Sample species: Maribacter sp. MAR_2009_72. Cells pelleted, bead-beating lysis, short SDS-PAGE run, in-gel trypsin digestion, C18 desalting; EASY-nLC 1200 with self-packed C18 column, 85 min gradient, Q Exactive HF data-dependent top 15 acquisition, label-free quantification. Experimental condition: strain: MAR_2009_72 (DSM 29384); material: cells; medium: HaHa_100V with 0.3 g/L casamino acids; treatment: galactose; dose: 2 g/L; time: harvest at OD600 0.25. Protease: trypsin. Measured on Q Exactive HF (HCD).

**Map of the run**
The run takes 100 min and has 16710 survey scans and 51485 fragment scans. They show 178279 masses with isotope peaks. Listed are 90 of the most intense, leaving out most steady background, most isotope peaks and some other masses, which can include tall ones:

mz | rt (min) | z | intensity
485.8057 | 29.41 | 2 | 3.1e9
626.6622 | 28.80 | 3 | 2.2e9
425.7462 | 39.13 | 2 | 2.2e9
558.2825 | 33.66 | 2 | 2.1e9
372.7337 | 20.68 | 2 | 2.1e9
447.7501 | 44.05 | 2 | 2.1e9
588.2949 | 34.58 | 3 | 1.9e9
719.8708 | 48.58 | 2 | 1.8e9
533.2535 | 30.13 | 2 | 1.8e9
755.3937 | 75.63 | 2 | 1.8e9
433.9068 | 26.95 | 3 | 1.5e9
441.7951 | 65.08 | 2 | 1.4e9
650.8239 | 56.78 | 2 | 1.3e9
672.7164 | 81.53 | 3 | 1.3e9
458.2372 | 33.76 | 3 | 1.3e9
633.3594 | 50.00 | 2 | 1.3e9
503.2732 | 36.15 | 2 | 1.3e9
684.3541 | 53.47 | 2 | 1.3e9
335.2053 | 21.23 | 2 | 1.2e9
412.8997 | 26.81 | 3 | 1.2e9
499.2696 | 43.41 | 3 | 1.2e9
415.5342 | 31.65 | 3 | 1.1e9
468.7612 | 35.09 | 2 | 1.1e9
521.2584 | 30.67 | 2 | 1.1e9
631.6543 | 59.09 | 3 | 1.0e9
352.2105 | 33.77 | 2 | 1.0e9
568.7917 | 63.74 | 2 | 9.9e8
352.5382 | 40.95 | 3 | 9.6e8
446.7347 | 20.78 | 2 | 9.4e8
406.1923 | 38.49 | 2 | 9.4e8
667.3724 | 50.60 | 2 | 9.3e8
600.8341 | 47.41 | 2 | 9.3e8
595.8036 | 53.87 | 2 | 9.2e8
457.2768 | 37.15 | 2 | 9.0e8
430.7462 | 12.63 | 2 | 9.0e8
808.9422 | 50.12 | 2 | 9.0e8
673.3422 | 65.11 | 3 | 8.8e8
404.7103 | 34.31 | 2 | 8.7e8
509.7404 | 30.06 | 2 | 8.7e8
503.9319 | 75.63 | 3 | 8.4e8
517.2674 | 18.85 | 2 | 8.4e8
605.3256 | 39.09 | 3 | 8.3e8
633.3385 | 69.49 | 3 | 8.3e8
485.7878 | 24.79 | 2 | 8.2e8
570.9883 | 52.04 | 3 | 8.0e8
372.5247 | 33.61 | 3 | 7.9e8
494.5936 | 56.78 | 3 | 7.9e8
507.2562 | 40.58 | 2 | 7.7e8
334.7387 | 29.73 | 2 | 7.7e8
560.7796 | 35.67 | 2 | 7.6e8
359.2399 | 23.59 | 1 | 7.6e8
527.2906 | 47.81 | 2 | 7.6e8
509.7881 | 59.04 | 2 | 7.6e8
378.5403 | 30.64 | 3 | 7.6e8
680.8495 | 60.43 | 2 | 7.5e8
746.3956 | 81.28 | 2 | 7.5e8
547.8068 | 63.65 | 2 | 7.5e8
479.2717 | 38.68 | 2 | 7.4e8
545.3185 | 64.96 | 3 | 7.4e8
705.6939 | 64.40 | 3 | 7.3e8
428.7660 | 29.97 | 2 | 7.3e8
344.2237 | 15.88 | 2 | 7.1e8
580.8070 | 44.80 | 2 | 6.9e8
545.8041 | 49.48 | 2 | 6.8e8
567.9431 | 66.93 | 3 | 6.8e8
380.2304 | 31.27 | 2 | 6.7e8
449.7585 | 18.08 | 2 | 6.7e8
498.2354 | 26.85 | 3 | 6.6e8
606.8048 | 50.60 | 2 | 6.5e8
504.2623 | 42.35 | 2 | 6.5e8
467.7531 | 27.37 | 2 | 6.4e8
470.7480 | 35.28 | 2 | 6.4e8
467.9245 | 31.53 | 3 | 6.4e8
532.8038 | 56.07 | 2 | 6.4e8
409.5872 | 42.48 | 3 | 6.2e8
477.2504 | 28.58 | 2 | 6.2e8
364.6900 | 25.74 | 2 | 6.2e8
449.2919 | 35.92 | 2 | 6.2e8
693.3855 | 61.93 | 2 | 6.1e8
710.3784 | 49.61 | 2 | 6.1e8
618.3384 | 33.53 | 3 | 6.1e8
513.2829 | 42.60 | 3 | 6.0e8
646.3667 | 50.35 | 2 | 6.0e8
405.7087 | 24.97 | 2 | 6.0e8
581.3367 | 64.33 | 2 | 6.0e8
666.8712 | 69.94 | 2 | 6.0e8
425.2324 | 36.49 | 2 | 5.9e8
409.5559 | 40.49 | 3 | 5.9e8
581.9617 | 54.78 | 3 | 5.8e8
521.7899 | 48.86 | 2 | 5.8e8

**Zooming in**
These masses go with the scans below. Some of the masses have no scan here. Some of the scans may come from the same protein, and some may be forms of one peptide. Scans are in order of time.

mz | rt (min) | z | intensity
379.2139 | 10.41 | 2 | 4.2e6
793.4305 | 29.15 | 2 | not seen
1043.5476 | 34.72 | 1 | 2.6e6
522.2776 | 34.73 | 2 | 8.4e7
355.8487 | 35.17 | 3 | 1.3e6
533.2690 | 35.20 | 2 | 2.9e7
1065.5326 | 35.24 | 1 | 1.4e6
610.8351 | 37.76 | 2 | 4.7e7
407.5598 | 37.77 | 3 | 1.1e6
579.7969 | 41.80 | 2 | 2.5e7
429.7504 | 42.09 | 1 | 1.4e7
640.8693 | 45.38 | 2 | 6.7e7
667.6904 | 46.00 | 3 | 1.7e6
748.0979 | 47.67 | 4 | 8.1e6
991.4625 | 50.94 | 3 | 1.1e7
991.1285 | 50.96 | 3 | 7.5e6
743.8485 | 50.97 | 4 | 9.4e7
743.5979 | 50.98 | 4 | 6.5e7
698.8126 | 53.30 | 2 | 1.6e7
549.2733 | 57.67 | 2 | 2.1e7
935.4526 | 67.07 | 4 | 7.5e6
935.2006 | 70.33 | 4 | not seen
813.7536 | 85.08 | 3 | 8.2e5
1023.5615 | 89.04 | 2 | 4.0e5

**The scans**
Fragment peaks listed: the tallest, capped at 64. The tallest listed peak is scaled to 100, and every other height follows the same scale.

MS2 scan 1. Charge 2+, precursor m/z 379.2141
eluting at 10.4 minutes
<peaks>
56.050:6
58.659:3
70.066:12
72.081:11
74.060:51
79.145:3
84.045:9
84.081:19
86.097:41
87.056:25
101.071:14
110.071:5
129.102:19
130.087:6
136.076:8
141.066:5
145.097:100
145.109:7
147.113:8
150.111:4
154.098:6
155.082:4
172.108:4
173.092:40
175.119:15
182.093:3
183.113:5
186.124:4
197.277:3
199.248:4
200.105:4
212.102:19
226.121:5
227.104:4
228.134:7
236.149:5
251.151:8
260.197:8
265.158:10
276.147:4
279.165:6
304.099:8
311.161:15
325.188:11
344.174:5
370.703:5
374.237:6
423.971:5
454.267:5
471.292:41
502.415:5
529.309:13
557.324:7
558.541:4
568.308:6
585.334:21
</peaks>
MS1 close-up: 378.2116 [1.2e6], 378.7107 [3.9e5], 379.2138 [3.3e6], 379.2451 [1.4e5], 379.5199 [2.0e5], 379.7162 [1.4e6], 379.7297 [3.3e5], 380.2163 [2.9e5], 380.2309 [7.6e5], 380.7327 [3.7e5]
Best hit: TANPNLK
Confidence: 99%
Competing matches: none found
Peaks accounted for: 70.066 -> immonium P, 74.060 -> a(1), 84.081 -> immonium K-NH3, 86.097 -> immonium L/I, 87.056 -> immonium N, 129.102 -> y(1)-H2O, 130.087 -> y(1)-NH3, 145.097 -> a(2), 147.113 -> y(1), 155.082 -> b(2)-H2O, 173.092 -> b(2), 212.102 -> internal-NP, 228.134 -> internal-NL, 236.149 -> y(4) 2+, 260.197 -> y(2), 325.188 -> internal-PNL, 370.703 -> precursor-NH3 2+, 374.237 -> y(3), 454.267 -> y(4)-NH3, 471.292 -> y(4), 568.308 -> y(5)-NH3, 585.334 -> y(5)

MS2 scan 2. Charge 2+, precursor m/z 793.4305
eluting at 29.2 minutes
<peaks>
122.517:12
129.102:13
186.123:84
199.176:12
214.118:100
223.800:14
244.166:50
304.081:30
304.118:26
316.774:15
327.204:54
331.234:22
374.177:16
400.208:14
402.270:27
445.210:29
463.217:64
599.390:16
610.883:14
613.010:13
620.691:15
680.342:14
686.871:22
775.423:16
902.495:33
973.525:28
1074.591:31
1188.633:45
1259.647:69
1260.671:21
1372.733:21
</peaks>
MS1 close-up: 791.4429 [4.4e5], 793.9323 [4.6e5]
Best hit: NVLANTATSDGKGLPK
Confidence: 99%
Competing matches: none found
Peaks accounted for: 129.102 -> y(1)-H2O, 186.123 -> a(2), 214.118 -> b(2), 244.166 -> y(2), 327.204 -> b(3), 599.390 -> y(6), 686.871 -> y(14) 2+, 902.495 -> y(9), 973.525 -> y(10), 1074.591 -> y(11), 1188.633 -> y(12), 1259.647 -> y(13), 1372.733 -> y(14)

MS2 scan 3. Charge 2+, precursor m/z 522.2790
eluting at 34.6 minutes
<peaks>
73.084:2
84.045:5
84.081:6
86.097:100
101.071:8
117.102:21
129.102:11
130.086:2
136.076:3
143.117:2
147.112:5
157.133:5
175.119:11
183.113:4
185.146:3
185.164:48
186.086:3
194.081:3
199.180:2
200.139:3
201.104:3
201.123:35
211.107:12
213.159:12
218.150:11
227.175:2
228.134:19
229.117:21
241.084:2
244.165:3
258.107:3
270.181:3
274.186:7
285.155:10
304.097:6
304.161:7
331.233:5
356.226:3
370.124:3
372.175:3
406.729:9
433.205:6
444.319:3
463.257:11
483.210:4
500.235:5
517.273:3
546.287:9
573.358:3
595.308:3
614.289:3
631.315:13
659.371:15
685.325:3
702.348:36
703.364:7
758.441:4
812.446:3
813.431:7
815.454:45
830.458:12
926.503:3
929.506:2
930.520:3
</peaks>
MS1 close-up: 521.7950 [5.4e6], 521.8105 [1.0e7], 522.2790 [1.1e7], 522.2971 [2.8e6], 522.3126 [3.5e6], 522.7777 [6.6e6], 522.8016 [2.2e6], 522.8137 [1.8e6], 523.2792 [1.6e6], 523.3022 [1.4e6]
Best hit: DLIANNEVR
Confidence: 90%
Competing matches: none found
Peaks accounted for: 84.045 -> immonium E-H2O, 86.097 -> immonium L/I, 175.119 -> y(1), 201.123 -> a(2), 211.107 -> b(2)-H2O, 229.117 -> b(2), 274.186 -> y(2), 517.273 -> y(4), 614.289 -> y(5)-NH3, 631.315 -> y(5), 685.325 -> y(6)-NH3, 702.348 -> y(6)

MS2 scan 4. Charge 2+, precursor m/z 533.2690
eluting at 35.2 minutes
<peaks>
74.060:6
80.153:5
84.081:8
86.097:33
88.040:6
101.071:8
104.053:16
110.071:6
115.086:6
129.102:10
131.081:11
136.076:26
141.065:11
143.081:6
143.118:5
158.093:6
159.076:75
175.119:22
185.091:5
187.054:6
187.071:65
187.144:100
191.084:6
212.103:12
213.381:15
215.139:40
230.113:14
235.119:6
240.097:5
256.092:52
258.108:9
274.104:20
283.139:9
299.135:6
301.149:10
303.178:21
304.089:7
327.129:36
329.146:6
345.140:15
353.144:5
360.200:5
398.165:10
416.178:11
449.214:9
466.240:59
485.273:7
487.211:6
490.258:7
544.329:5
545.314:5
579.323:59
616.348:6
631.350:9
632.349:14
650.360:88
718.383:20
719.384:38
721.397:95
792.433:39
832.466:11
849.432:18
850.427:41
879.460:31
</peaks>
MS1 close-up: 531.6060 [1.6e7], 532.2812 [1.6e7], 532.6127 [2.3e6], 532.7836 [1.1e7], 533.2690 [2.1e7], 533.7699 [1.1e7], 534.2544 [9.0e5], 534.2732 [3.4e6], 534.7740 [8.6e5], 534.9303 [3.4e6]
Best hit: DASAAAIYGAR
Confidence: 99%
Competing matches: none found
Peaks accounted for: 86.097 -> immonium L/I, 88.040 -> a(1), 115.086 -> internal-AA-CO, 136.076 -> immonium Y, 143.081 -> internal-AA, 158.093 -> y(1)-NH3, 159.076 -> a(2), 175.119 -> y(1), 187.071 -> b(2), 212.103 -> internal-ASA-H2O, 230.113 -> internal-ASA, 256.092 -> b(3)-H2O, 274.104 -> b(3), 301.149 -> internal-ASAA, 303.178 -> y(3), 327.129 -> b(4)-H2O, 345.140 -> b(4), 398.165 -> b(5)-H2O, 416.178 -> b(5), 449.214 -> y(4)-NH3, 466.240 -> y(4), 487.211 -> b(6), 579.323 -> y(5), 650.360 -> y(6), 721.397 -> y(7), 792.433 -> y(8), 879.460 -> y(9)

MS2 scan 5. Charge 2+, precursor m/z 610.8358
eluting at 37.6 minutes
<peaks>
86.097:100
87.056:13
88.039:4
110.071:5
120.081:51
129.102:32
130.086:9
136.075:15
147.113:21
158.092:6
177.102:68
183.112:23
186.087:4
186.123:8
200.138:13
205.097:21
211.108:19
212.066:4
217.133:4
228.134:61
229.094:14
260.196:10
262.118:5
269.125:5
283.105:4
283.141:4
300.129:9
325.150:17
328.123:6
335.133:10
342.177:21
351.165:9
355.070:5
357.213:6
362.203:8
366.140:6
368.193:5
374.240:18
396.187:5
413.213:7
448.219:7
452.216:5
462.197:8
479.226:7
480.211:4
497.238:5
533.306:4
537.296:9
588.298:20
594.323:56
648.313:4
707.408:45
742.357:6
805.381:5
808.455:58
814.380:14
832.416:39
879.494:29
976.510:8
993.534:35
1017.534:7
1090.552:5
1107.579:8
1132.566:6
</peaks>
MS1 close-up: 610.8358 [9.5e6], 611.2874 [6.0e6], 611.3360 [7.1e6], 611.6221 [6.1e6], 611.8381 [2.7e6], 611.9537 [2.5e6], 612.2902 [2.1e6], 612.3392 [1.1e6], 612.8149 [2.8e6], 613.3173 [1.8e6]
Best hit: LNNATLGYNLK
Confidence: 99%
Competing matches: none found
Peaks accounted for: 86.097 -> immonium L/I, 87.056 -> immonium N, 129.102 -> y(1)-H2O, 130.086 -> y(1)-NH3, 136.075 -> immonium Y, 147.113 -> y(1), 158.092 -> internal-NA-CO, 186.087 -> internal-NA, 200.138 -> a(2), 211.108 -> b(2)-NH3, 228.134 -> b(2), 229.094 -> internal-NN, 260.196 -> y(2), 300.129 -> internal-NNA, 325.150 -> b(3)-NH3, 335.133 -> internal-GYN, 342.177 -> b(3), 357.213 -> y(3)-NH3, 374.240 -> y(3), 396.187 -> b(4)-NH3, 413.213 -> b(4), 448.219 -> internal-LGYN, 497.238 -> b(5)-NH3, 594.323 -> y(5), 707.408 -> y(6), 808.455 -> y(7), 879.494 -> y(8), 976.510 -> y(9)-NH3, 993.534 -> y(9), 1090.552 -> y(10)-NH3, 1107.579 -> y(10)

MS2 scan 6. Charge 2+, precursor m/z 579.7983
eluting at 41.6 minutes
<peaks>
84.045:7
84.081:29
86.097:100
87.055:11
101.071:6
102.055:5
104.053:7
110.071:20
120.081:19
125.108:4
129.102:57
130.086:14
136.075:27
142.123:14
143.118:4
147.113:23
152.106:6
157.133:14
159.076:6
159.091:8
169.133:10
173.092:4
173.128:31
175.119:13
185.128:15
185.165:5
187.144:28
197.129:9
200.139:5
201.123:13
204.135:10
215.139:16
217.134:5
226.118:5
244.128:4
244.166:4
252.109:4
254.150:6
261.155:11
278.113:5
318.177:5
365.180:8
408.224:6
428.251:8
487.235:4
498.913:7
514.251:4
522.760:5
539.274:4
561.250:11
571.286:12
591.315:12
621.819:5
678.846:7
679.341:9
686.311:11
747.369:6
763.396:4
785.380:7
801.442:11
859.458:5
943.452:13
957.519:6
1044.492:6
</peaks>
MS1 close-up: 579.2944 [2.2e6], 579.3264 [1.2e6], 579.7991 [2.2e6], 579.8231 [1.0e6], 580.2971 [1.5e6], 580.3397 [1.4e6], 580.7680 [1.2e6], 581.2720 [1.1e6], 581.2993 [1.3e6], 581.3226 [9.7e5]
Best hit: LTGTVDYFNK with an M+1 precursor
Confidence: 90%
Competing matches: ITGTVDYFNK with an M+1 precursor (5%)
Peaks accounted for under the best match: 84.081 -> immonium K-NH3, 86.097 -> immonium L/I, 87.055 -> immonium N, 120.081 -> immonium F, 129.102 -> y(1)-H2O, 130.086 -> y(1)-NH3, 136.075 -> immonium Y, 147.113 -> y(1), 159.076 -> internal-TG, 173.128 -> internal-TV-CO, 187.144 -> a(2), 197.129 -> b(2)-H2O, 201.123 -> internal-TV, 215.139 -> b(2), 244.128 -> y(2)-NH3, 244.166 -> a(3), 254.150 -> b(3)-H2O, 261.155 -> y(2), 408.224 -> y(3), 571.286 -> y(4), 686.311 -> y(5), 785.380 -> y(6), 943.452 -> y(8), 1044.492 -> y(9)

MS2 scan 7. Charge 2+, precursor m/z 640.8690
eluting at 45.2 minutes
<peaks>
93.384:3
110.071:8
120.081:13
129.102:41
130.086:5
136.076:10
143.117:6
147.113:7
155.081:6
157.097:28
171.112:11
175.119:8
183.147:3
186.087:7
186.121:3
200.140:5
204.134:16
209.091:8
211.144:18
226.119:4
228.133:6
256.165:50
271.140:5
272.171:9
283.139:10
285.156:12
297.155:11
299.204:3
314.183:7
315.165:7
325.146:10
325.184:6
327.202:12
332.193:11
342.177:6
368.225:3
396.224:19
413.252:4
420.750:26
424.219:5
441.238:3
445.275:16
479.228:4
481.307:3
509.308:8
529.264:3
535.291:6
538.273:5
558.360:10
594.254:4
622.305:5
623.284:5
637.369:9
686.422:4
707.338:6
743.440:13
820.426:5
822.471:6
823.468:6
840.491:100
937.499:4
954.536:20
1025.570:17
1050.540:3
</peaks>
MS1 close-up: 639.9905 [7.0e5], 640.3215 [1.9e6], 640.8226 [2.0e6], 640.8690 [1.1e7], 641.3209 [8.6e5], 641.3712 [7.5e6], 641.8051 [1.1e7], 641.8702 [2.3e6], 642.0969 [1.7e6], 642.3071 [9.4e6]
Best hit: GVVANPGQLLQGK
Confidence: 99%
Competing matches: none found
Peaks accounted for: 129.102 -> a(2), 130.086 -> y(1)-NH3, 143.117 -> internal-VA-CO, 147.113 -> y(1), 155.081 -> internal-PG, 157.097 -> b(2), 171.112 -> internal-VA, 186.087 -> internal-AN, 186.121 -> y(2)-H2O, 204.134 -> y(2), 256.165 -> b(3), 283.139 -> internal-ANP, 285.156 -> internal-VAN, 299.204 -> a(4), 314.183 -> y(3)-H2O, 315.165 -> y(3)-NH3, 327.202 -> b(4), 332.193 -> y(3), 396.224 -> internal-PGQL, 420.750 -> y(8) 2+, 424.219 -> b(5)-NH3, 445.275 -> y(4), 509.308 -> internal-PGQLL, 558.360 -> y(5), 637.369 -> internal-PGQLLQ, 686.422 -> y(6), 743.440 -> y(7), 823.468 -> y(8)-NH3, 840.491 -> y(8), 954.536 -> y(9), 1025.570 -> y(10)

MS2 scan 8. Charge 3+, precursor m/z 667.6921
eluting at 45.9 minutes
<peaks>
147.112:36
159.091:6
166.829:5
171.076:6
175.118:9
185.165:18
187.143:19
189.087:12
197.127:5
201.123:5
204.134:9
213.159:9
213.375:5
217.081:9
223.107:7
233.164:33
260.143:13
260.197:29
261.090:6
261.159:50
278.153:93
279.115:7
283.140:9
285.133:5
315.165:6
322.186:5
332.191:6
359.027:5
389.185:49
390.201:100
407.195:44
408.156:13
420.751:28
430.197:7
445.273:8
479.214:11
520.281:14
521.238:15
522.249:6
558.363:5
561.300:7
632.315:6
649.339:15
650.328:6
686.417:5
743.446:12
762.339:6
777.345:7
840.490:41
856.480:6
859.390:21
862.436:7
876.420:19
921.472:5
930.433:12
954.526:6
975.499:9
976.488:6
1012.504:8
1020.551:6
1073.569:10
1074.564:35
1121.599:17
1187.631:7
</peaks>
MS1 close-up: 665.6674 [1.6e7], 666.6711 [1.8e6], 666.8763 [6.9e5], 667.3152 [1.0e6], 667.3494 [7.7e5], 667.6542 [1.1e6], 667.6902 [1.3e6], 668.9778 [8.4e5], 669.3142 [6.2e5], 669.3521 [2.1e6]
Best hit: SENFNKGVVANPGQLLQGK with an M+1 precursor
Confidence: 99%
Competing matches: none found
Peaks accounted for: 147.112 -> y(1), 189.087 -> a(2), 204.134 -> y(2), 217.081 -> b(2), 283.140 -> internal-ANP, 315.165 -> y(3)-NH3, 332.191 -> y(3), 389.185 -> b(7) 2+, 420.751 -> y(8) 2+, 430.197 -> b(8)-NH3 2+, 445.273 -> y(4), 558.363 -> y(5), 686.417 -> y(6), 743.446 -> y(7), 777.345 -> b(7), 840.490 -> y(8), 859.390 -> b(8)-NH3, 876.420 -> b(8), 954.526 -> y(9), 975.499 -> b(9)

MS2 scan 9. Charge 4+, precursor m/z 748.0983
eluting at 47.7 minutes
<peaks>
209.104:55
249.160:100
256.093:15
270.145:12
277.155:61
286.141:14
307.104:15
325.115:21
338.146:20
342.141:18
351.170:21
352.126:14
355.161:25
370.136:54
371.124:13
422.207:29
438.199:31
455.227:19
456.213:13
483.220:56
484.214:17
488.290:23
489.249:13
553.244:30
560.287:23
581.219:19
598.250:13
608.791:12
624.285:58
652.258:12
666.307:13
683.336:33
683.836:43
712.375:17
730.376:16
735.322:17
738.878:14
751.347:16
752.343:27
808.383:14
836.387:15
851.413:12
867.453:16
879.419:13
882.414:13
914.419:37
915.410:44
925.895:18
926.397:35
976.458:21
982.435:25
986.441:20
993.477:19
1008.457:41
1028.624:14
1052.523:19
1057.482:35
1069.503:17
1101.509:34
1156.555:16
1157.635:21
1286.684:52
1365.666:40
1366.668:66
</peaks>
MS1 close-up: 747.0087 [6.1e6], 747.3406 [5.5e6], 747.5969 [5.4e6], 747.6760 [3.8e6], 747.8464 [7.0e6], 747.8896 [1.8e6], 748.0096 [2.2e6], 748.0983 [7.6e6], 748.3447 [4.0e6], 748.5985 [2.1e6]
Best hit: EGSNIDAVSVSTPDHNHAVAAYQAMAM[Oxidation]GK with an M+2 precursor
Confidence: 90%
Competing matches: none found
Peaks accounted for: 256.093 -> b(3)-H2O, 286.141 -> internal-DAV, 351.170 -> y(3), 370.136 -> b(4)-H2O, 371.124 -> b(4)-NH3, 422.207 -> y(4), 483.220 -> b(5)-H2O, 489.249 -> y(5)-CH4SO, 553.244 -> y(5), 560.287 -> y(6)-CH4SO, 598.250 -> b(6)-H2O, 624.285 -> y(6), 735.322 -> y(7)-NH3, 752.343 -> y(7), 808.383 -> y(15) 2+, 851.413 -> y(8)-CH4SO, 882.414 -> y(17)-CH4SO 2+, 914.419 -> y(17) 2+, 915.410 -> y(8), 976.458 -> y(19)-CH4SO 2+, 986.441 -> y(9), 993.477 -> y(10)-CH4SO, 1008.457 -> y(19) 2+, 1057.482 -> y(10), 1069.503 -> y(21)-CH4SO 2+, 1101.509 -> y(21) 2+, 1156.555 -> y(11)

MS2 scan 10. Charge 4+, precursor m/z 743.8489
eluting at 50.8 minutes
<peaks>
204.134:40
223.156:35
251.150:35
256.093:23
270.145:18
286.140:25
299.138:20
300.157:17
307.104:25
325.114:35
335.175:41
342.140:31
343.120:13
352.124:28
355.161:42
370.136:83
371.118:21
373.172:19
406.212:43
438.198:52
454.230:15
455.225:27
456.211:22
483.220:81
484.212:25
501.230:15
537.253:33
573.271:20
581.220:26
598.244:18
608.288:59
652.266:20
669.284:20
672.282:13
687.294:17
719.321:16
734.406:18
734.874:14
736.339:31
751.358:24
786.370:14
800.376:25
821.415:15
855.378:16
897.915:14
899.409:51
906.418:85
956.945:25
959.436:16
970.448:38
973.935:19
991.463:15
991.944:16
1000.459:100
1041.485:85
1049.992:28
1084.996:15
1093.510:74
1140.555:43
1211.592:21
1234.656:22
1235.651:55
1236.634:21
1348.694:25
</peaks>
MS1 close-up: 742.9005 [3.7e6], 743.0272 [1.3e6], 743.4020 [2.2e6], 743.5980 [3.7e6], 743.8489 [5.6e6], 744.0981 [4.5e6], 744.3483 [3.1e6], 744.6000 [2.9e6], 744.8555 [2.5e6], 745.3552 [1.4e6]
Best hit: EGSNIDAVSVSTPDHNHAVAAYQAMAMGK with an M+1 precursor
Confidence: 99%
Competing matches: none found
Peaks accounted for: 204.134 -> y(2), 256.093 -> b(3)-H2O, 286.140 -> internal-DAV, 300.157 -> internal-IDA, 335.175 -> y(3), 370.136 -> b(4)-H2O, 371.118 -> b(4)-NH3, 373.172 -> internal-DAVS, 406.212 -> y(4), 483.220 -> b(5)-H2O, 501.230 -> b(5), 537.253 -> y(5), 598.244 -> b(6)-H2O, 608.288 -> y(6), 669.284 -> b(7)-H2O, 672.282 -> internal-PDHNHA, 687.294 -> b(7), 719.321 -> y(7)-NH3, 786.370 -> b(8), 800.376 -> y(15) 2+, 855.378 -> b(9)-H2O, 899.409 -> y(8), 906.418 -> y(17) 2+, 956.945 -> y(18) 2+, 970.448 -> y(9), 991.463 -> y(19)-H2O 2+, 991.944 -> y(19)-NH3 2+, 1000.459 -> y(19) 2+, 1041.485 -> y(10), 1049.992 -> y(20) 2+, 1084.996 -> y(21)-NH3 2+, 1093.510 -> y(21) 2+, 1140.555 -> y(11), 1211.592 -> y(12)

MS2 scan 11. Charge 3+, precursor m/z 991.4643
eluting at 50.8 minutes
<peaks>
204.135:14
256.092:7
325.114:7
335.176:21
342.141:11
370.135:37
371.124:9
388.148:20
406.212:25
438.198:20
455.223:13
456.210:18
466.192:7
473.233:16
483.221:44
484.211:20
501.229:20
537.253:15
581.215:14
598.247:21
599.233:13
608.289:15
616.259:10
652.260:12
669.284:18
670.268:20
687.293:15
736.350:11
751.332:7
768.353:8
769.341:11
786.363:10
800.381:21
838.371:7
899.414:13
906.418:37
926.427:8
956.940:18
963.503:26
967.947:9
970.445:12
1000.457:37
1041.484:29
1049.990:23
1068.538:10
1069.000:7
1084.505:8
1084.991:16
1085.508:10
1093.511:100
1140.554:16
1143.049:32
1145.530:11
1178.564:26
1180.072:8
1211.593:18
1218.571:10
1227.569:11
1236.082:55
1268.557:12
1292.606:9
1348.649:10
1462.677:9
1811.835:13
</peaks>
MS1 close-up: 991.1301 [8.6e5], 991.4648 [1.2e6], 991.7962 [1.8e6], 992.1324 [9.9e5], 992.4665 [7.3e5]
Best hit: EGSNIDAVSVSTPDHNHAVAAYQAMAMGK with an M+1 precursor
Confidence: 99%
Competing matches: none found
Peaks accounted for: 204.135 -> y(2), 256.092 -> b(3)-H2O, 335.176 -> y(3), 370.135 -> b(4)-H2O, 371.124 -> b(4)-NH3, 388.148 -> b(4), 406.212 -> y(4), 473.233 -> a(5), 483.221 -> b(5)-H2O, 501.229 -> b(5), 537.253 -> y(5), 598.247 -> b(6)-H2O, 599.233 -> b(6)-NH3, 608.289 -> y(6), 616.259 -> b(6), 669.284 -> b(7)-H2O, 670.268 -> b(7)-NH3, 687.293 -> b(7), 736.350 -> y(7), 768.353 -> b(8)-H2O, 769.341 -> b(8)-NH3, 786.363 -> b(8), 800.381 -> y(15) 2+, 899.414 -> y(8), 906.418 -> y(17) 2+, 956.940 -> y(18) 2+, 970.445 -> y(9), 1000.457 -> y(19) 2+, 1041.484 -> y(10), 1049.990 -> y(20) 2+, 1084.505 -> y(21)-H2O 2+, 1084.991 -> y(21)-NH3 2+, 1093.511 -> y(21) 2+, 1140.554 -> y(11), 1143.049 -> y(22) 2+, 1178.564 -> y(23) 2+, 1211.593 -> y(12), 1227.569 -> y(24)-NH3 2+, 1236.082 -> y(24) 2+, 1292.606 -> y(25) 2+, 1348.649 -> y(13), 1462.677 -> y(14), 1811.835 -> y(17)

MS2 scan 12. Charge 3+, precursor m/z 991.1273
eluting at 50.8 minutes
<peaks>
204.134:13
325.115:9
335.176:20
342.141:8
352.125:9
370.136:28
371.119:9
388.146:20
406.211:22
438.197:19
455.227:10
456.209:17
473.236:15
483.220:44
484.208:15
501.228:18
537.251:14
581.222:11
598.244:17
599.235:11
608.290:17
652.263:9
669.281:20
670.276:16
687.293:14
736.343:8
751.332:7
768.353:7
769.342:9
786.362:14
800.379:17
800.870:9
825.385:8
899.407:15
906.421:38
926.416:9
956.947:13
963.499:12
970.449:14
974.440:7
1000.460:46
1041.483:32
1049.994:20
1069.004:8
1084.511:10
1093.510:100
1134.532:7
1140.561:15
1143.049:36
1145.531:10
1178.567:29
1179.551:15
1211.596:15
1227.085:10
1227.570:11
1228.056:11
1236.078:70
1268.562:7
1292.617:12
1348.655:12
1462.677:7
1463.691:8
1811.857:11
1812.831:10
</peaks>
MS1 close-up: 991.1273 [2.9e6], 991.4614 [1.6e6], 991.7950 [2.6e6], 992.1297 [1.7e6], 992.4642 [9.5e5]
Best hit: EGSNIDAVSVSTPDHNHAVAAYQAMAMGK
Confidence: 99%
Competing matches: none found
Peaks accounted for: 204.134 -> y(2), 335.176 -> y(3), 370.136 -> b(4)-H2O, 371.119 -> b(4)-NH3, 388.146 -> b(4), 406.211 -> y(4), 473.236 -> a(5), 483.220 -> b(5)-H2O, 484.208 -> b(5)-NH3, 501.228 -> b(5), 537.251 -> y(5), 598.244 -> b(6)-H2O, 599.235 -> b(6)-NH3, 608.290 -> y(6), 669.281 -> b(7)-H2O, 670.276 -> b(7)-NH3, 687.293 -> b(7), 736.343 -> y(7), 768.353 -> b(8)-H2O, 769.342 -> b(8)-NH3, 786.362 -> b(8), 800.379 -> y(15) 2+, 899.407 -> y(8), 906.421 -> y(17) 2+, 956.947 -> y(18) 2+, 970.449 -> y(9), 1000.460 -> y(19) 2+, 1041.483 -> y(10), 1049.994 -> y(20) 2+, 1084.511 -> y(21)-H2O 2+, 1093.510 -> y(21) 2+, 1134.532 -> y(22)-NH3 2+, 1140.561 -> y(11), 1143.049 -> y(22) 2+, 1178.567 -> y(23) 2+, 1211.596 -> y(12), 1227.085 -> y(24)-H2O 2+, 1227.570 -> y(24)-NH3 2+, 1236.078 -> y(24) 2+, 1292.617 -> y(25) 2+, 1348.655 -> y(13), 1462.677 -> y(14), 1463.691 -> y(14) isotope, 1811.857 -> y(17)

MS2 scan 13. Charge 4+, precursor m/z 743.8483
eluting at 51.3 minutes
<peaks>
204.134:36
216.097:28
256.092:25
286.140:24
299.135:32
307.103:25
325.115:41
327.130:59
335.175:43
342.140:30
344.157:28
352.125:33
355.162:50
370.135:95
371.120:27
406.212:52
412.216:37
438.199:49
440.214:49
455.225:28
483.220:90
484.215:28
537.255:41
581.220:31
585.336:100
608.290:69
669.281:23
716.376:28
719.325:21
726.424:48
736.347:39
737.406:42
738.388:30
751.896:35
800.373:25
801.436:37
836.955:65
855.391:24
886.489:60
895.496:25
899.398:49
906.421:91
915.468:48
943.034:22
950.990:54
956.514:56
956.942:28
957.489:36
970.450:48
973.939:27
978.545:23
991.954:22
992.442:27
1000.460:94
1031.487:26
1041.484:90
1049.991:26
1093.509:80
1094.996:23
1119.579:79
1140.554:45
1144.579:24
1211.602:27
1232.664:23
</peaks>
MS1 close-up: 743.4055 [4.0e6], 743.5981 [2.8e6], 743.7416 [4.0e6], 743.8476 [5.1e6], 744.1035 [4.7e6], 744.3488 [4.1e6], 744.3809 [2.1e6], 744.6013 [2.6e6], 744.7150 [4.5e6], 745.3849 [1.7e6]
Best hit: EGSNIDAVSVSTPDHNHAVAAYQAMAMGK with an M+1 precursor
Confidence: 99%
Competing matches: none found
Peaks accounted for: 204.134 -> y(2), 256.092 -> b(3)-H2O, 286.140 -> internal-DAV, 335.175 -> y(3), 370.135 -> b(4)-H2O, 371.120 -> b(4)-NH3, 406.212 -> y(4), 483.220 -> b(5)-H2O, 537.255 -> y(5), 608.290 -> y(6), 669.281 -> b(7)-H2O, 719.325 -> y(7)-NH3, 736.347 -> y(7), 800.373 -> y(15) 2+, 855.391 -> b(9)-H2O, 906.421 -> y(17) 2+, 956.942 -> y(18) 2+, 970.450 -> y(9), 991.954 -> y(19)-NH3 2+, 1000.460 -> y(19) 2+, 1041.484 -> y(10), 1049.991 -> y(20) 2+, 1093.509 -> y(21) 2+, 1140.554 -> y(11), 1211.602 -> y(12)

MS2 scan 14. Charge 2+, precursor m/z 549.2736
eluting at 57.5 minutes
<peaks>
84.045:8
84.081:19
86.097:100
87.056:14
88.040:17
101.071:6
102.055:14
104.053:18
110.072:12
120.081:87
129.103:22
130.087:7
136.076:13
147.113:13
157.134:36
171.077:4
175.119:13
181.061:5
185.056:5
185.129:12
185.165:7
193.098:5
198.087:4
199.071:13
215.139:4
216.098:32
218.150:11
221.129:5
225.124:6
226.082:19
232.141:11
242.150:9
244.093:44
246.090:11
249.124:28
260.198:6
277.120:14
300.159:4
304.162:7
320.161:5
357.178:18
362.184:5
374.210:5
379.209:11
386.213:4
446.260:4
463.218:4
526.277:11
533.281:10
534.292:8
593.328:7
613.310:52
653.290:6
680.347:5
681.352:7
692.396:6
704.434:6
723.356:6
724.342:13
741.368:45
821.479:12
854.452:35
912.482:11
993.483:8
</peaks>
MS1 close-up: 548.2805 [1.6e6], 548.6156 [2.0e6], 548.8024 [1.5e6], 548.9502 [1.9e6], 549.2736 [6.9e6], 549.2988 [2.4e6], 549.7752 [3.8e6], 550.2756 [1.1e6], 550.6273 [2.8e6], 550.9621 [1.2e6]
Best hit: NELQSFFGR
Confidence: 99%
Competing matches: none found
Peaks accounted for: 84.045 -> immonium E-H2O, 86.097 -> immonium L/I, 87.056 -> a(1), 101.071 -> immonium Q, 102.055 -> immonium E, 120.081 -> immonium F, 175.119 -> y(1), 216.098 -> a(2), 226.082 -> b(2)-H2O, 232.141 -> y(2), 242.150 -> internal-LQ, 244.093 -> b(2), 357.178 -> b(3), 362.184 -> y(3)-NH3, 379.209 -> y(3), 526.277 -> y(4), 613.310 -> y(5), 723.356 -> y(6)-H2O, 724.342 -> y(6)-NH3, 741.368 -> y(6), 854.452 -> y(7)

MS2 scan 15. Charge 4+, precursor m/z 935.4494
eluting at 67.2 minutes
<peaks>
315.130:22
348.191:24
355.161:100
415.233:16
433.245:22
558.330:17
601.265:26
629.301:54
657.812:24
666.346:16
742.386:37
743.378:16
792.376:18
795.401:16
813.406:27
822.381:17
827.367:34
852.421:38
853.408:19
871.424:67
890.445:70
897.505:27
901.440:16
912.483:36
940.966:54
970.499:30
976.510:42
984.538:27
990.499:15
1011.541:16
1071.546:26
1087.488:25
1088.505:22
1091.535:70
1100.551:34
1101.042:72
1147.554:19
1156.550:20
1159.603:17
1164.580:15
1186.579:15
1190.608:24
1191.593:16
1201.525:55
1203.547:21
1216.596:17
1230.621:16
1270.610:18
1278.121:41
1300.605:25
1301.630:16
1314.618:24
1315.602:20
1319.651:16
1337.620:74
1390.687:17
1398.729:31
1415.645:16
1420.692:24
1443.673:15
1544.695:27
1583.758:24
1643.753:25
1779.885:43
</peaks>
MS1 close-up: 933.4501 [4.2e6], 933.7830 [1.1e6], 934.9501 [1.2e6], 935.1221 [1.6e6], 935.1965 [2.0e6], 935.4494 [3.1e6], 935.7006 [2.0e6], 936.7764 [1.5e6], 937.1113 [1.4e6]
Best hit: GEQIDHFPYNIEAENVTPVYTEVN[Deamidated]GWKEDLTK with an M+2 precursor
Confidence: 90%
Competing matches: none found
Peaks accounted for: 315.130 -> b(3), 601.265 -> b(10) 2+, 657.812 -> b(11) 2+, 792.376 -> y(13) 2+, 822.381 -> b(14) 2+, 827.367 -> b(7), 890.445 -> y(15) 2+, 940.966 -> y(16) 2+, 976.510 -> y(8), 990.499 -> y(17) 2+, 1087.488 -> b(9), 1091.535 -> y(9), 1147.554 -> y(20) 2+, 1190.608 -> y(10), 1201.525 -> b(10), 1301.630 -> y(11)-H2O, 1314.618 -> b(11), 1319.651 -> y(11), 1420.692 -> y(12), 1443.673 -> b(12), 1583.758 -> y(13), 1643.753 -> b(14), 1779.885 -> y(15)

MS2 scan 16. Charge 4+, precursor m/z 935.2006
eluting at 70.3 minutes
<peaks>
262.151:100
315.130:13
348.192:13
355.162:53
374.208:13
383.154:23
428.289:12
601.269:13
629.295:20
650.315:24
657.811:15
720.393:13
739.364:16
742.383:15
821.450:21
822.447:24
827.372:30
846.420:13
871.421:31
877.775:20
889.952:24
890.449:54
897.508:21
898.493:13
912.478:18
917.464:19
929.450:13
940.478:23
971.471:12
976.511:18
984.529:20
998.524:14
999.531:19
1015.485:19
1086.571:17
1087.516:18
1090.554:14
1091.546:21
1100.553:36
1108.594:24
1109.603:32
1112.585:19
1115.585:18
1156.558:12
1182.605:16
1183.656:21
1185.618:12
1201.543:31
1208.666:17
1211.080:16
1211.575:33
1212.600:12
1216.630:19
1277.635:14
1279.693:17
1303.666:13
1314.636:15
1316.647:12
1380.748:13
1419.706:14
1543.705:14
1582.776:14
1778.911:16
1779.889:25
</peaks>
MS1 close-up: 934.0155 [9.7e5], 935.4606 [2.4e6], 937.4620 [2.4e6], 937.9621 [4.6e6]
Best hit: GEQIDHFPYNIEAENVTPVYTEVNGWKEDLTK with an M+2 precursor
Confidence: 75%
Competing matches: GEQIDHFPYNIEAEN[Deamidated]VTPVYTEVNGWKEDLTK with an M+1 precursor (15%)
Peaks accounted for under the best match: 315.130 -> b(3), 601.269 -> b(10) 2+, 657.811 -> b(11) 2+, 827.372 -> b(7), 889.952 -> y(15) 2+, 890.449 -> y(15) 2+ isotope, 940.478 -> y(16) 2+, 976.511 -> y(8), 1087.516 -> b(28) 3+, 1090.554 -> y(9), 1316.647 -> y(23)-NH3 2+, 1419.706 -> y(12), 1582.776 -> y(13), 1778.911 -> y(15)

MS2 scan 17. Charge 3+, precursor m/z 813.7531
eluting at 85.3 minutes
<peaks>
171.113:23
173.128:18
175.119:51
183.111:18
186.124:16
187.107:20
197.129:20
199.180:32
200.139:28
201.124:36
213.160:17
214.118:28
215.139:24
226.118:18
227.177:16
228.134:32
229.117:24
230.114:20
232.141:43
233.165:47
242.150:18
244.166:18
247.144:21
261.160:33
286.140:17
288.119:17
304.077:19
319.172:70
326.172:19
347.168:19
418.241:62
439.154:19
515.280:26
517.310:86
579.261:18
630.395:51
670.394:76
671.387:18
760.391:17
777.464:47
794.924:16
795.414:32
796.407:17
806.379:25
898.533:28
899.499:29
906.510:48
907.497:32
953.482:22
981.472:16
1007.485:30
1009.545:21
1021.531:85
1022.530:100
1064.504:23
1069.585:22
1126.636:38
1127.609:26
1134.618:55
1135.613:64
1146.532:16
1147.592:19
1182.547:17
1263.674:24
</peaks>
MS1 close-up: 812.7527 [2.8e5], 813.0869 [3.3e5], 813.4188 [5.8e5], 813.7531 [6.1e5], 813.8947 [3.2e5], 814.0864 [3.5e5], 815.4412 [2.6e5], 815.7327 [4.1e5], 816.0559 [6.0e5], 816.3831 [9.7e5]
Best hit: no peptide assigned

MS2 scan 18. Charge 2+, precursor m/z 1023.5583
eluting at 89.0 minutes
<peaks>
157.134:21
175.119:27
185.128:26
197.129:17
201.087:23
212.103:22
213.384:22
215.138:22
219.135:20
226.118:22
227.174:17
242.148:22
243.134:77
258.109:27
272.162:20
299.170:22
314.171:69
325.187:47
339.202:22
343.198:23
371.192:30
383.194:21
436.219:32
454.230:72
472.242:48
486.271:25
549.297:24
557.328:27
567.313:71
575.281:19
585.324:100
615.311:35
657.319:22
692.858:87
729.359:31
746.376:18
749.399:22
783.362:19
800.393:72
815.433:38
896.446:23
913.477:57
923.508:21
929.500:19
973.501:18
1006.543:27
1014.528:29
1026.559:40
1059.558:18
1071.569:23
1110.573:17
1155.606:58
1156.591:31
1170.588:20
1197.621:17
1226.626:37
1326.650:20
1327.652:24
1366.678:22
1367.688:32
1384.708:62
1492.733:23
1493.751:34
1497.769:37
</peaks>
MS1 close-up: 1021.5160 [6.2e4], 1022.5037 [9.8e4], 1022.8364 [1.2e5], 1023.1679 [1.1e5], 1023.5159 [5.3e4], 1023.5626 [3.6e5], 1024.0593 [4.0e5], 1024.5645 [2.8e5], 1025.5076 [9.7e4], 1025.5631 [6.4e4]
Best hit: none found

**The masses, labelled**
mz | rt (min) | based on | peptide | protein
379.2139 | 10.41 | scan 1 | TANPNLK | Iron complex outermembrane recepter protein (A0ABY0UQ43)
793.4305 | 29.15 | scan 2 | NVLANTATSDGKGLPK | -
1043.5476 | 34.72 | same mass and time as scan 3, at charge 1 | DLIANNEVR | -
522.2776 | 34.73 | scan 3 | DLIANNEVR | -
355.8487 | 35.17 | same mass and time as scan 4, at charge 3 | DASAAAIYGAR | Iron complex outermembrane recepter protein (A0ABY0UQ43)
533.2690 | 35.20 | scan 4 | DASAAAIYGAR | Iron complex outermembrane recepter protein (A0ABY0UQ43)
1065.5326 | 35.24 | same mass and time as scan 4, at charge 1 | DASAAAIYGAR | Iron complex outermembrane recepter protein (A0ABY0UQ43)
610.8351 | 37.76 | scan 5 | LNNATLGYNLK | -
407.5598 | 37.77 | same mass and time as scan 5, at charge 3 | LNNATLGYNLK | -
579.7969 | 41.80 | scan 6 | LTGTVDYFNK with an M+1 precursor | Iron complex outermembrane recepter protein (A0ABY0UQ43)
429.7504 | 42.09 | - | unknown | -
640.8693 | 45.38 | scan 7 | GVVANPGQLLQGK | Iron complex outermembrane recepter protein (A0ABY0UQ43)
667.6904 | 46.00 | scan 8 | SENFNKGVVANPGQLLQGK with an M+1 precursor | Iron complex outermembrane recepter protein (A0ABY0UQ43)
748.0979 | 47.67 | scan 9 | EGSNIDAVSVSTPDHNHAVAAYQAMAM[Oxidation]GK with an M+2 precursor | -
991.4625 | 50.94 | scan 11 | EGSNIDAVSVSTPDHNHAVAAYQAMAMGK with an M+1 precursor | -
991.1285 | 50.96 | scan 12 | EGSNIDAVSVSTPDHNHAVAAYQAMAMGK | -
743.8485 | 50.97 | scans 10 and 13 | EGSNIDAVSVSTPDHNHAVAAYQAMAMGK with an M+1 precursor | -
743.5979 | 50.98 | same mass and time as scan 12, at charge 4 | EGSNIDAVSVSTPDHNHAVAAYQAMAMGK | -
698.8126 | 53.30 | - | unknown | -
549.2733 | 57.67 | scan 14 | NELQSFFGR | Iron complex outermembrane recepter protein (A0ABY0UQ43)
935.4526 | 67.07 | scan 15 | GEQIDHFPYNIEAENVTPVYTEVN[Deamidated]GWKEDLTK with an M+2 precursor | -
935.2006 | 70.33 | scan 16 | GEQIDHFPYNIEAENVTPVYTEVNGWKEDLTK with an M+2 precursor (uncertain) | -
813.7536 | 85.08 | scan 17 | unknown | -
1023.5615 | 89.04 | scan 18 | unknown | -

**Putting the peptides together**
- Scans 1, 4, 6, 7, 8 and 14: 6 peptides of Iron complex outermembrane recepter protein (SAMN05192545_2581, A0ABY0UQ43, Maribacter dokdonensis). These scans cover residues 232-250, 320-330, 648-656, 767-773 and 793-802 of its 1097 residues.